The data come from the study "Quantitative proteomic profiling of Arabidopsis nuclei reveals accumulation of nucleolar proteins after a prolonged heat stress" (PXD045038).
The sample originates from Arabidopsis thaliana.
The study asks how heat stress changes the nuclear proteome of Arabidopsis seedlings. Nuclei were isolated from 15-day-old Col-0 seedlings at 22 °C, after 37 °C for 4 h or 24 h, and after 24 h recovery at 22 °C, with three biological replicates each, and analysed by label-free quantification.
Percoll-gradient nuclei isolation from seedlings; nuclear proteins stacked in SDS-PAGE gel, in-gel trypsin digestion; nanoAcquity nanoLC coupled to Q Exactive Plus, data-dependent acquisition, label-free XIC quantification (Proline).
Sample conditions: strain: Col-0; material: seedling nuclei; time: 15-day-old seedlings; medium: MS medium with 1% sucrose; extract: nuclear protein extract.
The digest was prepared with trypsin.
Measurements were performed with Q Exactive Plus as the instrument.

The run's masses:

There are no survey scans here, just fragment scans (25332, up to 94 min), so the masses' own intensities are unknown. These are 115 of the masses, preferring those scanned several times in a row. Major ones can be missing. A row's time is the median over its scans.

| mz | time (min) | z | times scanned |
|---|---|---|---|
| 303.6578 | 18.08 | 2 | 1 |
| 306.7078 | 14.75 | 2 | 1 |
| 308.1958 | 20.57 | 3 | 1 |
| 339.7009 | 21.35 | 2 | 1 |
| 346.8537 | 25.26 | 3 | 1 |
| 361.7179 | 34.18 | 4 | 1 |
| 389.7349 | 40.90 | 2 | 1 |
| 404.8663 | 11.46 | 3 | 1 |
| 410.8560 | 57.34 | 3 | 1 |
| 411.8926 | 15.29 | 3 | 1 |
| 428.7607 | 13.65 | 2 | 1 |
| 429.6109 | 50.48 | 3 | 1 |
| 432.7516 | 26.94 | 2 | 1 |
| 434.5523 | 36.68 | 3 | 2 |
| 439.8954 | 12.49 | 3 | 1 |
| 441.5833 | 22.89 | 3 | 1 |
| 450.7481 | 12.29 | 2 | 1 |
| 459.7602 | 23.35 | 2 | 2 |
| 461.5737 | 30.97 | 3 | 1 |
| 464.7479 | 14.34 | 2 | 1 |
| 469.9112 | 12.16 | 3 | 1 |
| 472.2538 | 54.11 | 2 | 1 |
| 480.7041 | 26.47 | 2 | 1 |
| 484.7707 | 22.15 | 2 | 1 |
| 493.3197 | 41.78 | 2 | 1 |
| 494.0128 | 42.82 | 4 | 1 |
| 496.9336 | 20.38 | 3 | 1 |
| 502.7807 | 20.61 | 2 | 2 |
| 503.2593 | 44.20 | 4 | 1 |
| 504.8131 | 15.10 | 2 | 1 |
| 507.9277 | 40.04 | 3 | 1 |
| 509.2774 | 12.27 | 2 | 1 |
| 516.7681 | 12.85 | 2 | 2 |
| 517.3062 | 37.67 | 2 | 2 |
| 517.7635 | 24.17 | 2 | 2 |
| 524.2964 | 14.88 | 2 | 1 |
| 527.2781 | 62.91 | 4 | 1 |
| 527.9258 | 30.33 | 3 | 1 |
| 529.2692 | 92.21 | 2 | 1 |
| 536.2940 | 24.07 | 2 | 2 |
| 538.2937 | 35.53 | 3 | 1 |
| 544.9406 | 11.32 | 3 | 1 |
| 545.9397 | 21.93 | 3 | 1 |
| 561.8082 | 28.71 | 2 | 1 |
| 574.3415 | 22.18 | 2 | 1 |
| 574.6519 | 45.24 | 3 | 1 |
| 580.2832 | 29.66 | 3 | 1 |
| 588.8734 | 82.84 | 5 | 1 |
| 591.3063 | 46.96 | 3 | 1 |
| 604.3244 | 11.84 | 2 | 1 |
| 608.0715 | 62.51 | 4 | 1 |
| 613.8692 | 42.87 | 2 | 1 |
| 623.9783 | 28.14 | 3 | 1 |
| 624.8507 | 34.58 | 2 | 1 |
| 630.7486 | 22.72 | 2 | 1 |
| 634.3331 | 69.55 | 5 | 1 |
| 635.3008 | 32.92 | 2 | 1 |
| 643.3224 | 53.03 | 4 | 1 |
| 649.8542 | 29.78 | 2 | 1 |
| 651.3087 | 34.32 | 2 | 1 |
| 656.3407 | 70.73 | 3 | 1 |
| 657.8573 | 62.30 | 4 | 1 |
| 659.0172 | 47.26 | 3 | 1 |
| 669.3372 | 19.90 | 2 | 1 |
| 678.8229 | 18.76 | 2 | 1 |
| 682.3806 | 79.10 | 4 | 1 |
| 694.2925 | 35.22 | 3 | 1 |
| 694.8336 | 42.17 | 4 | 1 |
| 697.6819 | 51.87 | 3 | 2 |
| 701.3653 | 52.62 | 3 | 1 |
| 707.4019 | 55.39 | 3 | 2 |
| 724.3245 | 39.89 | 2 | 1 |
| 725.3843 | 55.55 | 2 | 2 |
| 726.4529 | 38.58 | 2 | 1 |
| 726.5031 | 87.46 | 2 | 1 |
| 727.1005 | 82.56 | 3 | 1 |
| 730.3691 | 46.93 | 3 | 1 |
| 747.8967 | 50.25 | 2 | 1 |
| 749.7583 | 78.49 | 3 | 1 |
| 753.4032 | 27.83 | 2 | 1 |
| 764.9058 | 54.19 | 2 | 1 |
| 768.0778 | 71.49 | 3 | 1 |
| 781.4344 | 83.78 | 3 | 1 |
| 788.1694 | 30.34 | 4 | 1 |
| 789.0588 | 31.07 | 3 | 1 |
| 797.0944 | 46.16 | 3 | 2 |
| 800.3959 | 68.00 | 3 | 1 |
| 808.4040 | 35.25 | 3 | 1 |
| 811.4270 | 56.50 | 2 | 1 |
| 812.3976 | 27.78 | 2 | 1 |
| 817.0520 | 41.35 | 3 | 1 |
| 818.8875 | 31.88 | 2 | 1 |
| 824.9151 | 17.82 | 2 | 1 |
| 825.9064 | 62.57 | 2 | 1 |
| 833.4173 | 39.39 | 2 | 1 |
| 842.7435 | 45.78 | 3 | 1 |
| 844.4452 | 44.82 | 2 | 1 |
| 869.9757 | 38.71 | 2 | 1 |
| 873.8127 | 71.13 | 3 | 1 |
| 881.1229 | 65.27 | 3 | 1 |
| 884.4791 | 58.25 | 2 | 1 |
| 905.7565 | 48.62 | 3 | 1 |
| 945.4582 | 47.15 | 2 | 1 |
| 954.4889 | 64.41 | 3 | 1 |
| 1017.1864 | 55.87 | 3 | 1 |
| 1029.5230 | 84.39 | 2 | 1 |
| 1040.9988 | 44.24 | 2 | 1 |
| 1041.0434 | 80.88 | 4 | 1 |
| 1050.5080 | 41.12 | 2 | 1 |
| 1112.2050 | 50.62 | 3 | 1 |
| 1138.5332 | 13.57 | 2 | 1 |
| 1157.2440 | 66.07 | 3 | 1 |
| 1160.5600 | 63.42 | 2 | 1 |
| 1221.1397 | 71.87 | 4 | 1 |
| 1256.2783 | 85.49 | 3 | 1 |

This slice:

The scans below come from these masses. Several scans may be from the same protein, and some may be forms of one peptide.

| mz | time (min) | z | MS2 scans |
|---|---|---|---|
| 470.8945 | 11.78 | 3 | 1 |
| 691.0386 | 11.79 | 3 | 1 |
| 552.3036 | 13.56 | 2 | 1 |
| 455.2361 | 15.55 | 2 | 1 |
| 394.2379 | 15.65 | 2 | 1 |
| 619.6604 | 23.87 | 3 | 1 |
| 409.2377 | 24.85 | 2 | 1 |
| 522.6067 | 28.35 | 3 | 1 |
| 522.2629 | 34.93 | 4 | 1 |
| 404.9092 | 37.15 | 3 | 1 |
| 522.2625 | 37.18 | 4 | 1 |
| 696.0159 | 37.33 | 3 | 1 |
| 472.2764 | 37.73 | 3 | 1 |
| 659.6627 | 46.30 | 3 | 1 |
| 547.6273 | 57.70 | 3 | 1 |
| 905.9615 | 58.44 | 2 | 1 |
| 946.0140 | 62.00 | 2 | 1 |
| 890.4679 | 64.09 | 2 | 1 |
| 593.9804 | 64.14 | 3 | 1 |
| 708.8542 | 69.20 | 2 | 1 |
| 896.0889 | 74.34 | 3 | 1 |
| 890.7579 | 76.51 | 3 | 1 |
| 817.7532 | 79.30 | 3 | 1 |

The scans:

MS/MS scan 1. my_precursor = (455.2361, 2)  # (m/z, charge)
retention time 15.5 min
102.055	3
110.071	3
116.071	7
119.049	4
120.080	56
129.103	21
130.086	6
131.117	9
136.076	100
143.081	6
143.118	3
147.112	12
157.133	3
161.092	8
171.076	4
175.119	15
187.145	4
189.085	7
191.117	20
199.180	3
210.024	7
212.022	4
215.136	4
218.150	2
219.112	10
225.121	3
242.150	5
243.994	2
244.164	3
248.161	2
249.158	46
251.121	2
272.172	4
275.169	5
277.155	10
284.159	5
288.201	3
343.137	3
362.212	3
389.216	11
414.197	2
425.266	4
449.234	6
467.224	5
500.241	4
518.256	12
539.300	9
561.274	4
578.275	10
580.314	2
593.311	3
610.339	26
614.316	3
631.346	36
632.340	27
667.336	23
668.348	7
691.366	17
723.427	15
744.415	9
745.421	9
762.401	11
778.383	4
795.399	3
Peaks accounted for: immonium E 102.055 | immonium F 120.080 | y1-H2O 129.103 | y1-NH3 130.086 | y1 147.112 | a2 191.117 | b2 219.112 | y4^2 225.121 | y2 248.161 | y4 449.234 | y5 578.275 | y6 691.366 | y7 762.401
Peptide candidates:
  FAIENSTK - 99%

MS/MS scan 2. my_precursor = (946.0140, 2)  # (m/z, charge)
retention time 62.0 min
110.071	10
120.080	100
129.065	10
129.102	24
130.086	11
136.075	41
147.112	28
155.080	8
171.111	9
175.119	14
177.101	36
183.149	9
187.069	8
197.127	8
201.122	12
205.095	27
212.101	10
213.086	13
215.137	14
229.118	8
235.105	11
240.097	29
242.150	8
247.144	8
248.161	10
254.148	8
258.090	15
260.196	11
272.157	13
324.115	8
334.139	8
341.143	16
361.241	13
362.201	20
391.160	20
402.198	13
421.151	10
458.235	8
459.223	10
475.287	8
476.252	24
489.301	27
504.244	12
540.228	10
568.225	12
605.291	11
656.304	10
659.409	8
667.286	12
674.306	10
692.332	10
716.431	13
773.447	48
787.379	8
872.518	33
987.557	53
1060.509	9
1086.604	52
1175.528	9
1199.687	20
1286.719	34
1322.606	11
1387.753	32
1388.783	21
Peaks accounted for: immonium F 120.080 | internal GA 129.065 | y1-H2O 129.102 | y1-NH3 130.086 | y1 147.112 | internal GL 171.111 | a2 177.101 | internal EG 187.069 | internal LT-H2O 197.127 | internal SL 201.122 | b2 205.095 | internal LT 215.137 | internal IGA 242.150 | internal GLT-H2O 254.148 | y2 260.196 | internal GLT 272.157 | b3 334.139 | y3 361.241 | b4 391.160 | a5 476.252 | y5 489.301 | b5 504.244 | b6 605.291 | y7 659.409 | b7-H2O 674.306 | b7 692.332 | y8 716.431 | y9 773.447 | y10 872.518 | y11 987.557 | y12 1086.604 | y13 1199.687 | y14 1286.719 | y15 1387.753
Peptide candidates:
  GFEGLTSLVDVGGGIGATLK - 99%

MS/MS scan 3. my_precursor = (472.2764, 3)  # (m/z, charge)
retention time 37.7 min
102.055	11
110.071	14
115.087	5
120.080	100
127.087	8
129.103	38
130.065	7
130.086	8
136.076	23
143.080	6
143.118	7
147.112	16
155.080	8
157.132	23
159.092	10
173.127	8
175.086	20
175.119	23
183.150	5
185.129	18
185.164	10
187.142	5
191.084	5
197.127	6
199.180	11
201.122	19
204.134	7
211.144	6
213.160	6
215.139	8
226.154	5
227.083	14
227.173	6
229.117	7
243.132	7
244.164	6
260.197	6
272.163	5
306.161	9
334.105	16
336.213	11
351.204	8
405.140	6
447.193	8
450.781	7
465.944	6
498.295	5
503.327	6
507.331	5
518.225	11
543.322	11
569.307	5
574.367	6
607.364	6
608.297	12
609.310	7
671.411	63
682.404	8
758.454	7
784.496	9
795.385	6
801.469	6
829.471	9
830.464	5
Peaks accounted for: y1-H2O 129.103 | y1-NH3 130.086 | y1 147.112 | a2 157.132 | b2 185.129 | a3 244.164 | b3 272.163 | internal SMD 334.105 | y6^2 336.213 | internal ASMD 405.140 | y9-NH3^2 498.295 | y4 503.327 | b5 518.225 | y5 574.367 | y6 671.411 | y7 784.496
Peptide candidates:
  IASMDIIPASLRK - 99%

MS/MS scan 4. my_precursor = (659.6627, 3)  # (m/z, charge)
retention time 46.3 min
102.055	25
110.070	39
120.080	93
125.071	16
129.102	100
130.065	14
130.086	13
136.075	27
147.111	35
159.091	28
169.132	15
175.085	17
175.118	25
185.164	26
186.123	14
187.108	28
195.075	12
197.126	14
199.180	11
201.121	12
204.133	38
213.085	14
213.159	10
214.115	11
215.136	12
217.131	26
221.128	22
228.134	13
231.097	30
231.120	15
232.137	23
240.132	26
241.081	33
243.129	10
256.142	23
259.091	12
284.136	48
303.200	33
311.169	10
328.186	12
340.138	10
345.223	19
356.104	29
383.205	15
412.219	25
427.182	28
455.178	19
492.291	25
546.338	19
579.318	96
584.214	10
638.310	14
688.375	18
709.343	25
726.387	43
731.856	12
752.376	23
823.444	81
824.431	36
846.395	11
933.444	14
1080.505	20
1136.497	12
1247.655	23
Peaks accounted for: a1 102.055 | immonium F 120.080 | y1 175.118 | a2 231.097 | y2 232.137 | b2-H2O 241.081 | b2 259.091 | internal PVN 311.169 | y3 345.223 | b3-H2O 356.104 | b4-H2O 455.178 | y4 492.291 | y5 579.318 | b5-H2O 584.214 | y12^2 688.375 | y6 726.387 | y7 823.444 | y11 1247.655
Peptide candidates:
  EEDVEKPVNNPFSFLGR - 99%

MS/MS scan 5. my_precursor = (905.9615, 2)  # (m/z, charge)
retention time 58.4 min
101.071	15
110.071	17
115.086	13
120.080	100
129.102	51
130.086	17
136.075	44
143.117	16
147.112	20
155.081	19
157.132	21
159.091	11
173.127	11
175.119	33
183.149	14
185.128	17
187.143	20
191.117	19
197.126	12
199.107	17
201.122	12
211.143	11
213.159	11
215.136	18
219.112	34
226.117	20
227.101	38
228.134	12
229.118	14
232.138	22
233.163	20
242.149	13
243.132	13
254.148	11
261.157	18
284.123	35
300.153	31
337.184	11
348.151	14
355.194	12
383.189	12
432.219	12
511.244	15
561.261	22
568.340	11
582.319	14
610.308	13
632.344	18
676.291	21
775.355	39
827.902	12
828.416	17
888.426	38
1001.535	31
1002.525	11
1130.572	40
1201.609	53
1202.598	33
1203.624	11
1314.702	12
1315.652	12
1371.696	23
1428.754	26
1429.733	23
Peaks accounted for: a2 129.102 | y1 175.119 | internal GGL 228.134 | y2 232.138 | internal GLA 242.149 | b3 254.148 | internal GPE 284.123 | a4 355.194 | b4 383.189 | y4 432.219 | y5 561.261 | a7 582.319 | b7 610.308 | y6 676.291 | y7 775.355 | y16^2 827.902 | y8 888.426 | y9 1001.535 | y10 1130.572 | y11 1201.609 | y12 1314.702 | y13 1371.696 | y14 1428.754
Peptide candidates:
  VGPEGGLAELIVDEAEGR - 99%

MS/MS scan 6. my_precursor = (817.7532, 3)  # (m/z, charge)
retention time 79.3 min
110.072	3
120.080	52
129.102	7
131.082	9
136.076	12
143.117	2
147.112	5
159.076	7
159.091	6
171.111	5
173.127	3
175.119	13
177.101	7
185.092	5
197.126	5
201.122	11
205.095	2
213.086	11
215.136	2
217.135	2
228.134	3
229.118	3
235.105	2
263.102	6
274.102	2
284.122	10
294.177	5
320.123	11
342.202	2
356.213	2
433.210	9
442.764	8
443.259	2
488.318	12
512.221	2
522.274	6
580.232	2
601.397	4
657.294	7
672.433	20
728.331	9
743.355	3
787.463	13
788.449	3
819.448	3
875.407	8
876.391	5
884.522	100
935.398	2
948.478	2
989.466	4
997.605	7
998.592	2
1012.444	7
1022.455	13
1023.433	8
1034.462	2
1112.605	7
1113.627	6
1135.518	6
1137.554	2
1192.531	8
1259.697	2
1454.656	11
Peaks accounted for: immonium H 110.072 | immonium F 120.080 | a2 131.082 | internal LG-CO 143.117 | b2 159.076 | internal LG 171.111 | internal IS-CO 173.127 | y1 175.119 | internal GF-CO 177.101 | internal PD-CO 185.092 | internal IS 201.122 | internal GF 205.095 | internal PD 213.086 | internal DI 229.118 | internal DF 263.102 | b3 274.102 | internal PDA 284.122 | internal GFD 320.123 | internal ADFV 433.210 | y8^2 442.764 | y4 488.318 | y5 601.397 | b6 657.294 | y6 672.433 | b7 728.331 | y7 787.463 | b8 875.407 | y8 884.522 | y9 997.605 | b9 1022.455 | b10 1135.518 | b11 1192.531 | y11 1259.697 | b13 1454.656
Peptide candidates:
  SADFVHAFM(ox)LGFDIPDAISLLR - 99%

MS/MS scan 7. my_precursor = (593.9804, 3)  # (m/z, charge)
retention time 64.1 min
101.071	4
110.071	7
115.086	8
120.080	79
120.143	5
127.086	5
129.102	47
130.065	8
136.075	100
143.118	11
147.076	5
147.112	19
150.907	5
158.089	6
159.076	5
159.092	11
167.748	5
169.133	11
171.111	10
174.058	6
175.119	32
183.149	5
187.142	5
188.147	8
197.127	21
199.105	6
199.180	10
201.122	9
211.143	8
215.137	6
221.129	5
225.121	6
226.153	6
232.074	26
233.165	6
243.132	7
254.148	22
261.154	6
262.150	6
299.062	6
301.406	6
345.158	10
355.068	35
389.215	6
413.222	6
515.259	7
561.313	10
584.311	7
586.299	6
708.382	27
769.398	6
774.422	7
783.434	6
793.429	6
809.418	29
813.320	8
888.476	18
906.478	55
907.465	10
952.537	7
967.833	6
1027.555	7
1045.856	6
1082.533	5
Peaks accounted for: immonium F 120.080 | immonium Y 136.075 | internal IG-CO 143.118 | y1-NH3 158.089 | immonium W 159.092 | internal PV-CO 169.133 | internal IG 171.111 | y1 175.119 | internal PV 197.127 | internal PT 199.105 | internal LS 201.122 | b2 232.074 | internal GPV 254.148 | y2 262.150 | b3 345.158 | b5 515.259 | y4 561.313 | y5 708.382 | y6 809.418 | y7-H2O 888.476 | y7 906.478
Peptide candidates:
  AC(cam)LIGPVYPTFWLSR - 99%

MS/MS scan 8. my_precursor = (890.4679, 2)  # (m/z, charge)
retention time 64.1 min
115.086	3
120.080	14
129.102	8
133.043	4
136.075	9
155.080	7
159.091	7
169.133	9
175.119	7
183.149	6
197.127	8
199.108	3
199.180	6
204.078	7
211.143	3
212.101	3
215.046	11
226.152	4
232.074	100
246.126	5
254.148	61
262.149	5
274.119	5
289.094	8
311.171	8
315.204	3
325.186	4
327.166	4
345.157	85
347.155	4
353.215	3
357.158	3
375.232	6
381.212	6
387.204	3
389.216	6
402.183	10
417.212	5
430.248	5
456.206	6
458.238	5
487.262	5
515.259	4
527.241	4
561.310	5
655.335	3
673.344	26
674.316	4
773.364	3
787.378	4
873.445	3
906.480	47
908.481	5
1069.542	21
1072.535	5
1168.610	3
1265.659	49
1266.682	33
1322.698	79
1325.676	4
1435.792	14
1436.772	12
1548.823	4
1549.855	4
The same neutral mass as scan 7, in a different charge state and at about the same time. Shared peaks include scan 7's b2, b3, b5, y1, y2, y4 and y7.
Peaks accounted for: immonium F 120.080 | immonium C(cam) 133.043 | immonium Y 136.075 | internal GP 155.080 | immonium W 159.091 | internal PV-CO 169.133 | y1 175.119 | internal PV 197.127 | internal PT 199.108 | a2 204.078 | b2 232.074 | internal C(cam)L-CO 246.126 | internal GPV 254.148 | y2 262.149 | internal C(cam)L 274.119 | b3 345.157 | y3 375.232 | internal C(cam)LI 387.204 | internal GPVY 417.212 | a4 430.248 | b4 458.238 | b5 515.259 | y4 561.310 | y7 906.480 | y8 1069.542 | b10 1072.535 | y9 1168.610 | y10 1265.659 | y11 1322.698
Peptide candidates:
  AC(cam)LIGPVYPTFWLSR - 99%

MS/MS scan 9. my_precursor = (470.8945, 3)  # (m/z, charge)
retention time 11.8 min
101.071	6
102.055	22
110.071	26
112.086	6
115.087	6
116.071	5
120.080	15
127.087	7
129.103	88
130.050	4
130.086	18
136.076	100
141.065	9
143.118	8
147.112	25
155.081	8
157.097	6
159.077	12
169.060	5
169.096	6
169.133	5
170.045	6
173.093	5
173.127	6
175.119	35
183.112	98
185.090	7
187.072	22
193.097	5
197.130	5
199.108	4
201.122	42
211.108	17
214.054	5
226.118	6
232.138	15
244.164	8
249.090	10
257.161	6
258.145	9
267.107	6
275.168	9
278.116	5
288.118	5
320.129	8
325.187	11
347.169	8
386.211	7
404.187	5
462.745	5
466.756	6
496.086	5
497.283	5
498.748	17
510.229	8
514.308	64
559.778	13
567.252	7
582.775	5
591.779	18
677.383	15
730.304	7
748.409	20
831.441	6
Peaks accounted for: a1 102.055 | immonium R-NH3 112.086 | y1-H2O 129.103 | y1-NH3 130.086 | immonium Y 136.076 | y1 147.112 | a2 201.122 | b2-H2O 211.108 | a3 258.145 | internal GET 288.118 | y4-NH3 497.283 | y8^2 498.748 | y4 514.308 | y10-CH4SO^2 559.778 | y10-H2O^2 582.775 | y10^2 591.779 | y6 748.409 | y7-CH4SO 831.441
Peptide candidates:
  EVGETM(ox)AYPNRK - 99%

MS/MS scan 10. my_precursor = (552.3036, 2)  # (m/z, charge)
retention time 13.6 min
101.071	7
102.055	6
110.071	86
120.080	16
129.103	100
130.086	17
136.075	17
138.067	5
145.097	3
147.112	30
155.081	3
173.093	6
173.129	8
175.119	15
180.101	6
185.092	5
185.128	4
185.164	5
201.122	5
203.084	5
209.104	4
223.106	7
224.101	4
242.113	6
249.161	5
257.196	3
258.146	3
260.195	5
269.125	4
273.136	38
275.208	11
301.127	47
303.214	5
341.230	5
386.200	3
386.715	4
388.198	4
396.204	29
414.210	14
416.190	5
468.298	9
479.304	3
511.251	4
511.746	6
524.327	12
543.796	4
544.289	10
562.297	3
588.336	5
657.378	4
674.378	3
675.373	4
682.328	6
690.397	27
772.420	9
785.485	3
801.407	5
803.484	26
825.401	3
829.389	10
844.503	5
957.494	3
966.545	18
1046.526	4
Peaks accounted for: immonium H 110.071 | immonium F 120.080 | y1-H2O 129.103 | y1-NH3 130.086 | immonium Y 136.075 | y1 147.112 | y2-H2O 257.196 | internal PNG 269.125 | a2 273.136 | y2 275.208 | b2 301.127 | b3-H2O 396.204 | b3 414.210 | internal PNGF 416.190 | y4 479.304 | p-NH3^2 543.796 | internal PNGFK 544.289 | b6 682.328 | y6 690.397 | a7 801.407 | y7 803.484 | b7 829.389 | b8 957.494 | y8 966.545
Peptide candidates:
  HYLPNGFKK - 99%

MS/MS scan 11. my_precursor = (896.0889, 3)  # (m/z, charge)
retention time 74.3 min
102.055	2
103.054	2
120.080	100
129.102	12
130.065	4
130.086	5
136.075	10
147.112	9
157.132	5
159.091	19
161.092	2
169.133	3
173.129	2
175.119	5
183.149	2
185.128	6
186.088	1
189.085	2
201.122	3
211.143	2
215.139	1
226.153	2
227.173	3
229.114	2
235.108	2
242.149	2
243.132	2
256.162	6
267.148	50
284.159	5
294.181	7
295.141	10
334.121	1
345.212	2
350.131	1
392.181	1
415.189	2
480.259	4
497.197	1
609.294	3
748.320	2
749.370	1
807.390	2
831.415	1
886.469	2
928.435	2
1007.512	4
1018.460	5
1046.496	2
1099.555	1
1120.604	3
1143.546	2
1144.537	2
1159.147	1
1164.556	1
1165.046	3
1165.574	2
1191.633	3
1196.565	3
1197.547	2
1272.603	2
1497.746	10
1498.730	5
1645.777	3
Peaks accounted for: immonium E 102.055 | immonium F 120.080 | y1-H2O 129.102 | y1-NH3 130.086 | immonium Y 136.075 | y1 147.112 | immonium W 159.091 | internal IE-CO 215.139 | internal PK 226.153 | internal FS 235.108 | internal IE 243.132 | a2 267.148 | y2 294.181 | b2 295.141 | internal WM(ox) 334.121 | y3 480.259 | b4 497.197 | y4 609.294 | y11^2 749.370 | y8 1143.546 | y17-NH3^2 1144.537 | y18^2 1196.565 | y9 1272.603 | y11 1497.746
Peptide candidates:
  FFSDVWM(ox)LFPKEEEYIEWFK - 90%

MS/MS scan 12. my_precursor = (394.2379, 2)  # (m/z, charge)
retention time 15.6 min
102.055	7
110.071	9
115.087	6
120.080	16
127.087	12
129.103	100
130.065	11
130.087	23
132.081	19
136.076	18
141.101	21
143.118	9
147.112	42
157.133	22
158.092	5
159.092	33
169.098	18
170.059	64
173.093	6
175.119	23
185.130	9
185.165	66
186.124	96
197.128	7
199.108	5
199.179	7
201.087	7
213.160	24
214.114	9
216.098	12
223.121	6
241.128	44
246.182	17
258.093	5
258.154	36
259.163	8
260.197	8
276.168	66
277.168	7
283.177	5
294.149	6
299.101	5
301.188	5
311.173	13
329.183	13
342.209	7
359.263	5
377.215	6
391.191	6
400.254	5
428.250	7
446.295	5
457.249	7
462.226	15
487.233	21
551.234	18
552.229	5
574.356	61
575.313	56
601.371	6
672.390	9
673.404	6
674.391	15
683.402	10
Peaks accounted for: y1-NH3 158.092 | y1 175.119 | a2 185.165 | b2 213.160 | y2-H2O 258.154 | y2 276.168 | y6-NH3^2 329.183 | y3 391.191 | y4 462.226 | y5 575.313 | y6 674.391
Peptide candidates:
  IVIADTR - 98%

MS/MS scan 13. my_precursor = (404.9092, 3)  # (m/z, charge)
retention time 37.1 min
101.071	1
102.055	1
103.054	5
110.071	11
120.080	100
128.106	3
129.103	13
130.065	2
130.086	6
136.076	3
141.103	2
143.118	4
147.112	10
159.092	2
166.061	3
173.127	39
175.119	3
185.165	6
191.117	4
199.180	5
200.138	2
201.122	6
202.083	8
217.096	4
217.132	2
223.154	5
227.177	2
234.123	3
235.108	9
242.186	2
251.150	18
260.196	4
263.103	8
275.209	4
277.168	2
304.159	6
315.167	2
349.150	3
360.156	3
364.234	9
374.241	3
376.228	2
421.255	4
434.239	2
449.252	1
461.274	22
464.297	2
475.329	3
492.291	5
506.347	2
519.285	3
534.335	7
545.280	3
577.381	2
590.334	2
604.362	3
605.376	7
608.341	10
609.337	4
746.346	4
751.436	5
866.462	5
Peaks accounted for: immonium H 110.071 | immonium F 120.080 | y1-H2O 129.103 | y1-NH3 130.086 | y1 147.112 | internal IL-CO 199.180 | internal SN 202.083 | internal FS-H2O 217.096 | a2 223.154 | internal IL 227.177 | internal FS 235.108 | y2-H2O 242.186 | b2 251.150 | y2 260.196 | internal SNI 315.167 | internal FSN 349.150 | b3 364.234 | y3 374.241 | internal HILG 421.255 | y4 461.274 | a5 506.347 | b5 534.335 | a6 577.381 | y5-H2O 590.334 | b6 605.376 | y5 608.341
Peptide candidates:
  IHILGAFSNIK - 99%

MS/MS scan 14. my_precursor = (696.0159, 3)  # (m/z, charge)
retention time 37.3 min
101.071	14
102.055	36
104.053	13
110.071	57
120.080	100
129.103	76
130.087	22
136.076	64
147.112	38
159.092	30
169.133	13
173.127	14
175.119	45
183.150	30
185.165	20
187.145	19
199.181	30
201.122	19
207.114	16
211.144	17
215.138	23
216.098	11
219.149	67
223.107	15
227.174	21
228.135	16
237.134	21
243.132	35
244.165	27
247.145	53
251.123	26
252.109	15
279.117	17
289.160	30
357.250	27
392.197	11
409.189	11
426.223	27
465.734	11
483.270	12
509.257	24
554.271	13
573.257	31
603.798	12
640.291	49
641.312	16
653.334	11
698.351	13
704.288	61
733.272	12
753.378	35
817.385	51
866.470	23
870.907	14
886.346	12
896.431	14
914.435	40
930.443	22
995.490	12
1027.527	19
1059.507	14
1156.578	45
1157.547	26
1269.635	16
Peaks accounted for: immonium E 102.055 | immonium M 104.053 | immonium H 110.071 | immonium F 120.080 | y1 175.119 | internal LL-CO 199.181 | internal EL-CO 215.138 | internal NT 216.098 | a2 219.149 | internal LL 227.174 | internal VH 237.134 | internal EL 243.132 | b2 247.145 | internal HN 252.109 | y2 289.160 | y6^2 409.189 | y3 426.223 | y7^2 465.734 | b4 483.270 | y4-CH4SO 509.257 | y4 573.257 | b6 698.351 | y5 704.288 | y6-CH4SO 753.378 | y6 817.385 | y7-CH4SO 866.470 | y14^2 870.907 | b8-H2O 896.431 | b8 914.435 | b9 1027.527 | y8 1059.507 | b10 1156.578 | b11 1269.635
Peptide candidates:
  FVVHNTSELELLMM(ox)HNR - 95%

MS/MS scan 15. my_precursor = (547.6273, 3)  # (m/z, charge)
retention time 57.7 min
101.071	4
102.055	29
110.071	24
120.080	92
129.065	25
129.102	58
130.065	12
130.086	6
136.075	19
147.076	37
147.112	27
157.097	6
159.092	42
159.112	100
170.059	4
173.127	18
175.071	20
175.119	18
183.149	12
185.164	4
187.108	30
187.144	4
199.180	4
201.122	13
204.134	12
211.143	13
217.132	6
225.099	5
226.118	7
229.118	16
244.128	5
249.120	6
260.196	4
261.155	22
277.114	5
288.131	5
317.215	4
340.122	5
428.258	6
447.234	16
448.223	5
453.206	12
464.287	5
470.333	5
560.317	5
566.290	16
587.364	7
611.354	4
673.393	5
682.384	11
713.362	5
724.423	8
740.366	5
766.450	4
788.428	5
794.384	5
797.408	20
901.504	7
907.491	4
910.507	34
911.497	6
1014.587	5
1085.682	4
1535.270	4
Peaks accounted for: immonium H 110.071 | y1-H2O 129.102 | y1-NH3 130.086 | a2 147.076 | y1 147.112 | immonium W 159.092 | b2 175.071 | y2-NH3 244.128 | y2 261.155 | internal DSH 340.122 | y3 447.234 | internal LDSH 453.206 | y4 560.317 | y5 673.393 | b7 740.366 | y6 788.428 | y7 901.504 | y8 1014.587
Peptide candidates:
  SSLDSHLLDLLWNK - 99%

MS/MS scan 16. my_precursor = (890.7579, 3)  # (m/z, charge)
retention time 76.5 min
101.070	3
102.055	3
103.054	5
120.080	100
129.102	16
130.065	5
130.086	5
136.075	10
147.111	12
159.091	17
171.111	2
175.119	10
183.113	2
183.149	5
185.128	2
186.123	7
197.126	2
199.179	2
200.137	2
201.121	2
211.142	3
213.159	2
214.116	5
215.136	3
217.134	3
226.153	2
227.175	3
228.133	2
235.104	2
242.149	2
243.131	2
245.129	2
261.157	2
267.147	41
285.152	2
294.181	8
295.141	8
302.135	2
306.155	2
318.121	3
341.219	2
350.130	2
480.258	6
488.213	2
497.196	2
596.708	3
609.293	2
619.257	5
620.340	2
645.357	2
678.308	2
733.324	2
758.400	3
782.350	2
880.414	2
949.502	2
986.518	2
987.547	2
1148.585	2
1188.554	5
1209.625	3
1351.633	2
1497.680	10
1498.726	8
Compared with scan 11, this peptide measures about 15.99 Da lighter. The peaks in common include that scan's b2, b4, y1, y2, y3 and y4. Moved by the same mass, divided by the ion's charge: scan 11's y18^2 to 1188.554.
Peaks accounted for: immonium E 102.055 | immonium F 120.080 | y1-H2O 129.102 | y1-NH3 130.086 | immonium Y 136.075 | y1 147.111 | immonium W 159.091 | internal IE-CO 215.136 | internal ML-CO 217.134 | internal PK 226.153 | internal FS 235.104 | internal IE 243.131 | internal ML 245.129 | internal LF 261.157 | a2 267.147 | y2 294.181 | b2 295.141 | internal WM 318.121 | internal FSD 350.130 | y3 480.258 | b4 497.196 | y4 609.293 | b6 782.350 | y18^2 1188.554 | y11 1497.680
Peptide candidates:
  FFSDVWMLFPKEEEYIEWFK - 90%

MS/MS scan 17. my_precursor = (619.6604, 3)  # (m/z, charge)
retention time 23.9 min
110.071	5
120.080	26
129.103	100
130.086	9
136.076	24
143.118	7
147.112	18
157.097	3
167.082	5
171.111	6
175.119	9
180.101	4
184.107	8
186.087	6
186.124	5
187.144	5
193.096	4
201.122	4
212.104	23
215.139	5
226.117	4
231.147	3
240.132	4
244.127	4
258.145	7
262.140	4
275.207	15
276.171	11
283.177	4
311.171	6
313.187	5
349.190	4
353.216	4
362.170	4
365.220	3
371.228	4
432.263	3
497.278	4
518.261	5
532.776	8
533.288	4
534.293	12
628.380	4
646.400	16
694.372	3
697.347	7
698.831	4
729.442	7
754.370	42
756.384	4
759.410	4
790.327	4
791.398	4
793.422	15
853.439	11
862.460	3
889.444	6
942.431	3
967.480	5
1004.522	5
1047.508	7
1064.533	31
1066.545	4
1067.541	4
Peaks accounted for: immonium F 120.080 | y1-H2O 129.103 | y1-NH3 130.086 | immonium Y 136.076 | y1 147.112 | internal GV 157.097 | internal PN-CO 184.107 | internal KG 186.124 | internal TL-CO 187.144 | internal VT 201.122 | internal PN 212.104 | internal TL 215.139 | internal GVT-H2O 240.132 | internal DK 244.127 | internal GVT 258.145 | y2 275.207 | b2 276.171 | internal PNV 311.171 | internal GVTL 371.228 | b4 432.263 | y10^2 532.776 | y5 534.293 | b6-H2O 628.380 | b6 646.400 | y6 697.347 | y7 754.370 | y15^2 791.398 | b7 793.422 | y8 853.439 | y9 967.480 | b9 1004.522 | y10-NH3 1047.508 | y10 1064.533
Peptide candidates:
  FKGVTLM(ox)PNVGYGSDKK - 99%

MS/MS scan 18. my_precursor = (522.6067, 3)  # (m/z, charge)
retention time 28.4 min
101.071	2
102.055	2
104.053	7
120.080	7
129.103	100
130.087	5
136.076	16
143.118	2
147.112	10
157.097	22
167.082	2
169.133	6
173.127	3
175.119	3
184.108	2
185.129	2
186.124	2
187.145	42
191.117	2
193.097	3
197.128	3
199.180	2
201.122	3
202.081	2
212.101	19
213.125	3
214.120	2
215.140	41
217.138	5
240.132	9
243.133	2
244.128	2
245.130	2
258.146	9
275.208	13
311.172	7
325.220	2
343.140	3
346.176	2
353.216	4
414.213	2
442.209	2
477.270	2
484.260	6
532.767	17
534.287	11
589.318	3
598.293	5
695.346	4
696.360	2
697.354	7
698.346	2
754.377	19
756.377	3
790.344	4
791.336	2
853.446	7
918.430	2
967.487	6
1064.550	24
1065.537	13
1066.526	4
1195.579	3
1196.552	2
Compared with scan 17, this peptide measures about 291.16 Da lighter. The peaks in common include that scan's y2, y5, y6, y7, y8, y9, y10 and y10^2.
Peaks accounted for: immonium M 104.053 | a2 129.103 | y1-NH3 130.087 | immonium Y 136.076 | y1 147.112 | b2 157.097 | internal VT-CO 173.127 | internal PN-CO 184.108 | internal NV-CO 186.124 | internal TL-CO 187.145 | internal TL-H2O 197.128 | internal VT 201.122 | internal PN 212.101 | internal NV 214.120 | internal TL 215.140 | b3-H2O 240.132 | internal DK 244.128 | b3 258.146 | y2 275.208 | internal PNV 311.172 | b4-H2O 353.216 | internal MPNV 442.209 | y4 477.270 | b5-H2O 484.260 | y10^2 532.767 | y5 534.287 | y11^2 598.293 | b7-H2O 695.346 | y13-H2O^2 696.360 | y6 697.354 | y7 754.377 | y8 853.446 | y9 967.487 | y10 1064.550 | y11 1195.579
Peptide candidates:
  GVTLMPNVGYGSDKK - 99%

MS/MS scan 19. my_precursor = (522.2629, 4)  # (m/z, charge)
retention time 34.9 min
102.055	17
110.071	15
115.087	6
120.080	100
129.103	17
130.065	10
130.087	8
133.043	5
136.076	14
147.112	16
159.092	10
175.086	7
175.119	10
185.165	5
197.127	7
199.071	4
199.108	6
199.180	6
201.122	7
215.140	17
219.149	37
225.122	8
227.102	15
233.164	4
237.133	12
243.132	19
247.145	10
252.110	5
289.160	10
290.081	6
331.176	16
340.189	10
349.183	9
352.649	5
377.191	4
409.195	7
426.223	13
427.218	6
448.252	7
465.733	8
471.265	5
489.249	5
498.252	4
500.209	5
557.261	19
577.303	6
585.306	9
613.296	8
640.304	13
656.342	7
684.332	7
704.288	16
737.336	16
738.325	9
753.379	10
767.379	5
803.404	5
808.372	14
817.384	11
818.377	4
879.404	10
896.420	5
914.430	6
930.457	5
Same neutral mass as scan 14, at another charge, but 2 min earlier. A modification may sit on another residue here, which would move the fragments between the two sites. The peaks in common include that scan's b8, y1, y2, y3, y5, y6, y6^2 and y7^2.
Peaks accounted for: immonium E 102.055 | immonium H 110.071 | immonium F 120.080 | y1 175.119 | internal EL-CO 215.140 | a2 219.149 | internal EL-H2O 225.122 | internal VH 237.133 | internal EL 243.132 | b2 247.145 | internal HN 252.110 | y2 289.160 | y5^2 352.649 | y6-CH4SO^2 377.191 | y6^2 409.195 | y3 426.223 | y7^2 465.733 | y4 557.261 | y5 704.288 | y6-CH4SO 753.379 | b7-H2O 767.379 | y6 817.384 | b8-H2O 896.420 | b8 914.430 | y7 930.457
Peptide candidates:
  FVVHNTSELELLM(ox)MHNR - 95%

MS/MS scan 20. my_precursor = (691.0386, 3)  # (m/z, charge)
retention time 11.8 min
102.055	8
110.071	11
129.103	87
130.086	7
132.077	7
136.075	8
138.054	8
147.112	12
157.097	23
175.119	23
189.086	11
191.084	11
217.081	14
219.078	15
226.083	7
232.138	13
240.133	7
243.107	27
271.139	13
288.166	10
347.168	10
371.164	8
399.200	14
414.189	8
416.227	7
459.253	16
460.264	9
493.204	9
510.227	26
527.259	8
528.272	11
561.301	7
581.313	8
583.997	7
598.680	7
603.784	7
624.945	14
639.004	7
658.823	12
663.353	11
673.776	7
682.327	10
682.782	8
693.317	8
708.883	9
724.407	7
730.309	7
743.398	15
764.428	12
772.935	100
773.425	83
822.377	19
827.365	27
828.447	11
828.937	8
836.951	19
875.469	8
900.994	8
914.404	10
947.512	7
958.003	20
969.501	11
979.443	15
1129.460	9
Peaks accounted for: immonium E 102.055 | a2 129.103 | y1-NH3 130.086 | y1 147.112 | b2 157.097 | internal NQ 243.107 | b3 271.139 | internal NQQ 371.164 | b4 399.200 | b5-NH3 510.227 | b5 527.259 | y12^2 724.407 | y6 743.398 | y13-NH3^2 764.428 | y13^2 772.935 | y14-NH3^2 828.447 | y14^2 836.951 | y15^2 900.994 | y16^2 958.003 | y8 969.501
Peptide candidates:
  GVNQQPPRPKPEPVDREK - 90%

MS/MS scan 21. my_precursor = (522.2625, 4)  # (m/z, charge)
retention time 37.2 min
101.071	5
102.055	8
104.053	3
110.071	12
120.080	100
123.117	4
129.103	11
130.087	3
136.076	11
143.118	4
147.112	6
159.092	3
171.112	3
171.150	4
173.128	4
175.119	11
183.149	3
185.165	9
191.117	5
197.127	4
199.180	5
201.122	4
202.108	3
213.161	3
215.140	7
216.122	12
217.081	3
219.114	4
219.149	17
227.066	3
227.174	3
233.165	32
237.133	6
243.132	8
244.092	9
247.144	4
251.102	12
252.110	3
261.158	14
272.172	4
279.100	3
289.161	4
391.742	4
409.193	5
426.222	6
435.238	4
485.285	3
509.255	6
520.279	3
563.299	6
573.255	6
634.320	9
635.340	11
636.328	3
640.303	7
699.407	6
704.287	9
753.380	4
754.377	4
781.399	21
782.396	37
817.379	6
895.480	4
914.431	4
Same precursor as scan 19, but 2 min later. A modification may sit on another residue here, which would move the fragments between the two sites. Shared peaks include that scan's b2, b8, y1, y2, y3, y5, y6 and y6^2.
Peaks accounted for: immonium E 102.055 | immonium M 104.053 | immonium H 110.071 | immonium F 120.080 | y1 175.119 | a2 219.149 | b2 247.144 | y2 289.161 | y6^2 409.193 | y3 426.222 | y4-CH4SO 509.255 | y4 573.255 | y5 704.287 | y6-CH4SO 753.380 | y6 817.379 | b8 914.431
Peptide candidates:
  FVVHNTSELELLMM(ox)HNR - 95%

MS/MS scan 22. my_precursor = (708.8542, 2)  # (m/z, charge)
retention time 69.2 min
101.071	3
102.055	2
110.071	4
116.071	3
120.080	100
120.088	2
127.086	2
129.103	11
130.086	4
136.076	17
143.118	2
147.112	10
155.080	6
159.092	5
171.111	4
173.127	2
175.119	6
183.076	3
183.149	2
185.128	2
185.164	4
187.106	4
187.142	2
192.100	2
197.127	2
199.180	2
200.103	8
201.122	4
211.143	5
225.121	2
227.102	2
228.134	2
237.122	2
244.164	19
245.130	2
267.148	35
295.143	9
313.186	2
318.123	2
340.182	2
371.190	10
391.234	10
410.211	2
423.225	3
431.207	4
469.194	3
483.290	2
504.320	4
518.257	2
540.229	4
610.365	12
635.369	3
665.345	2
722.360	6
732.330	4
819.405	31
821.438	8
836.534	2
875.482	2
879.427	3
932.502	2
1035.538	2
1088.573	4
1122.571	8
Peaks accounted for: immonium F 120.080 | y1-H2O 129.103 | y1-NH3 130.086 | y1 147.112 | immonium W 159.092 | y2 244.164 | internal ML 245.130 | a2 267.148 | b2 295.143 | y3 391.234 | y4 504.320 | y5 635.369 | y6 821.438 | y8 1035.538 | y9 1122.571
Peptide candidates:
  FFSDVWMLFPK - 99%
Likely also present: AQLGLPELTLGVIPGFGGTQR (3+), giving y1 175.119 | b2 200.103 | b3 313.186 | b5 483.290 | y7 722.360 | y8 819.405

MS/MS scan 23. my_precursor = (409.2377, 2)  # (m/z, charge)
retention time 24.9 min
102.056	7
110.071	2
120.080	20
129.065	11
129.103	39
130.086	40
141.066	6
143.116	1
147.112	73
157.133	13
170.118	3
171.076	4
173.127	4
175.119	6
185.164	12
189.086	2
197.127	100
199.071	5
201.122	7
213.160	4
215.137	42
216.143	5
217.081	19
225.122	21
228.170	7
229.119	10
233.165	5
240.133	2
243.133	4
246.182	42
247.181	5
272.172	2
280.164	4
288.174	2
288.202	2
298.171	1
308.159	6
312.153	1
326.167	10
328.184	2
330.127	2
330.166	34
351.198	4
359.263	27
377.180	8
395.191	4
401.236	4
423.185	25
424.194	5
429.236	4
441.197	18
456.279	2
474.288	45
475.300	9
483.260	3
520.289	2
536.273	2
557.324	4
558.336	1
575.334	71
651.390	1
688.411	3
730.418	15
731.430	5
Peaks accounted for: a1 102.056 | y1-H2O 129.103 | y1-NH3 130.086 | y1 147.112 | internal LV-CO 185.164 | internal TD-CO 189.086 | internal TD-H2O 199.071 | internal DL-CO 201.122 | internal LV 213.160 | a2 215.137 | internal TD 217.081 | b2-H2O 225.122 | y2-H2O 228.170 | internal DL 229.119 | b2 243.133 | y2 246.182 | y5^2 288.174 | internal LTD-H2O 312.153 | b3-H2O 326.167 | internal DLV 328.184 | internal LTD 330.166 | y3 359.263 | b4-H2O 441.197 | y4-H2O 456.279 | y4 474.288 | y5-H2O 557.324 | y5 575.334 | y6 688.411
Peptide candidates:
  ELTDLVK - 99%

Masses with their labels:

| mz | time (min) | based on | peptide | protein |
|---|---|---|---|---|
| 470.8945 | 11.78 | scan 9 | EVGETM(ox)AYPNRK | At2g45640 |
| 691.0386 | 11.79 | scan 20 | GVNQQPPRPKPEPVDREK | At2g45640 |
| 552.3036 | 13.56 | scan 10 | HYLPNGFKK | RPL32A (or a close relative) |
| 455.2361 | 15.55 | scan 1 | FAIENSTK | At3g13230 (Q9LTU6) |
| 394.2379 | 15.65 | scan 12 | IVIADTR | At3g13230 (Q9LTU6) |
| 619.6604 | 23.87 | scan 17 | FKGVTLM(ox)PNVGYGSDKK | RPL32A (or a close relative) |
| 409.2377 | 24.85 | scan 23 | ELTDLVK | At2g45640 |
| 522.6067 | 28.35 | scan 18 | GVTLMPNVGYGSDKK | RPL32A (or a close relative) |
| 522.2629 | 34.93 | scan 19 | FVVHNTSELELLM(ox)MHNR | RPL32A |
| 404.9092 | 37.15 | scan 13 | IHILGAFSNIK | At3g13230 (Q9LTU6) |
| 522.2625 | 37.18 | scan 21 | FVVHNTSELELLMM(ox)HNR | RPL32A |
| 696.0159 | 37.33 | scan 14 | FVVHNTSELELLMM(ox)HNR | RPL32A |
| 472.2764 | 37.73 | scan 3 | IASMDIIPASLRK | GYRA |
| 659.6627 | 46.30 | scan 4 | EEDVEKPVNNPFSFLGR | VTE3 |
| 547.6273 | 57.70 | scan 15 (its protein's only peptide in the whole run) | SSLDSHLLDLLWNK | CSN5A (or a close relative) (rests on one peptide) |
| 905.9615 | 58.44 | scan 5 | VGPEGGLAELIVDEAEGR | SSL9 |
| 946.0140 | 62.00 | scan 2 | GFEGLTSLVDVGGGIGATLK | OMT1 |
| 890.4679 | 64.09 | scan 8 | AC(cam)LIGPVYPTFWLSR | VTE3 |
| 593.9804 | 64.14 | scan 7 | AC(cam)LIGPVYPTFWLSR | VTE3 |
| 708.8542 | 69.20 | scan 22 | FFSDVWMLFPK | VTE3 |
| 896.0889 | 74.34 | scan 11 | FFSDVWM(ox)LFPKEEEYIEWFK | VTE3 |
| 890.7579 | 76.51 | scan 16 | FFSDVWMLFPKEEEYIEWFK | VTE3 |
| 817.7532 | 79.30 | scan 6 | SADFVHAFM(ox)LGFDIPDAISLLR | At3g13230 (Q9LTU6) |

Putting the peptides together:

- Scans 1, 6, 12 and 13: 4 peptides of At3g13230 (At3g13230, Q9LTU6). These scans cover residues 98-119, 157-164 and 167-184 of its 215 residues.
- Scans 4, 7, 8, 11, 16 and 22: 4 peptides of 2-methyl-6-phytyl-1,4-hydroquinone methyltransferase, chloroplastic (VTE3, Q9LY74). These scans cover residues 208-242 and 291-307 of its 338 residues.
- Scans 9, 20 and 23: 3 peptides of Histone deacetylase complex subunit SAP18 (At2g45640, O64644). These scans cover residues 20-37, 81-87 and 117-128 of its 152 residues.
- Scans 10, 14, 17, 18, 19 and 21: 4 peptides of Large ribosomal subunit protein eL32z (RPL32A, P49211). These scans cover residues 47-63 and 66-91 of its 133 residues. 3 of the peptides could also come from a close relative.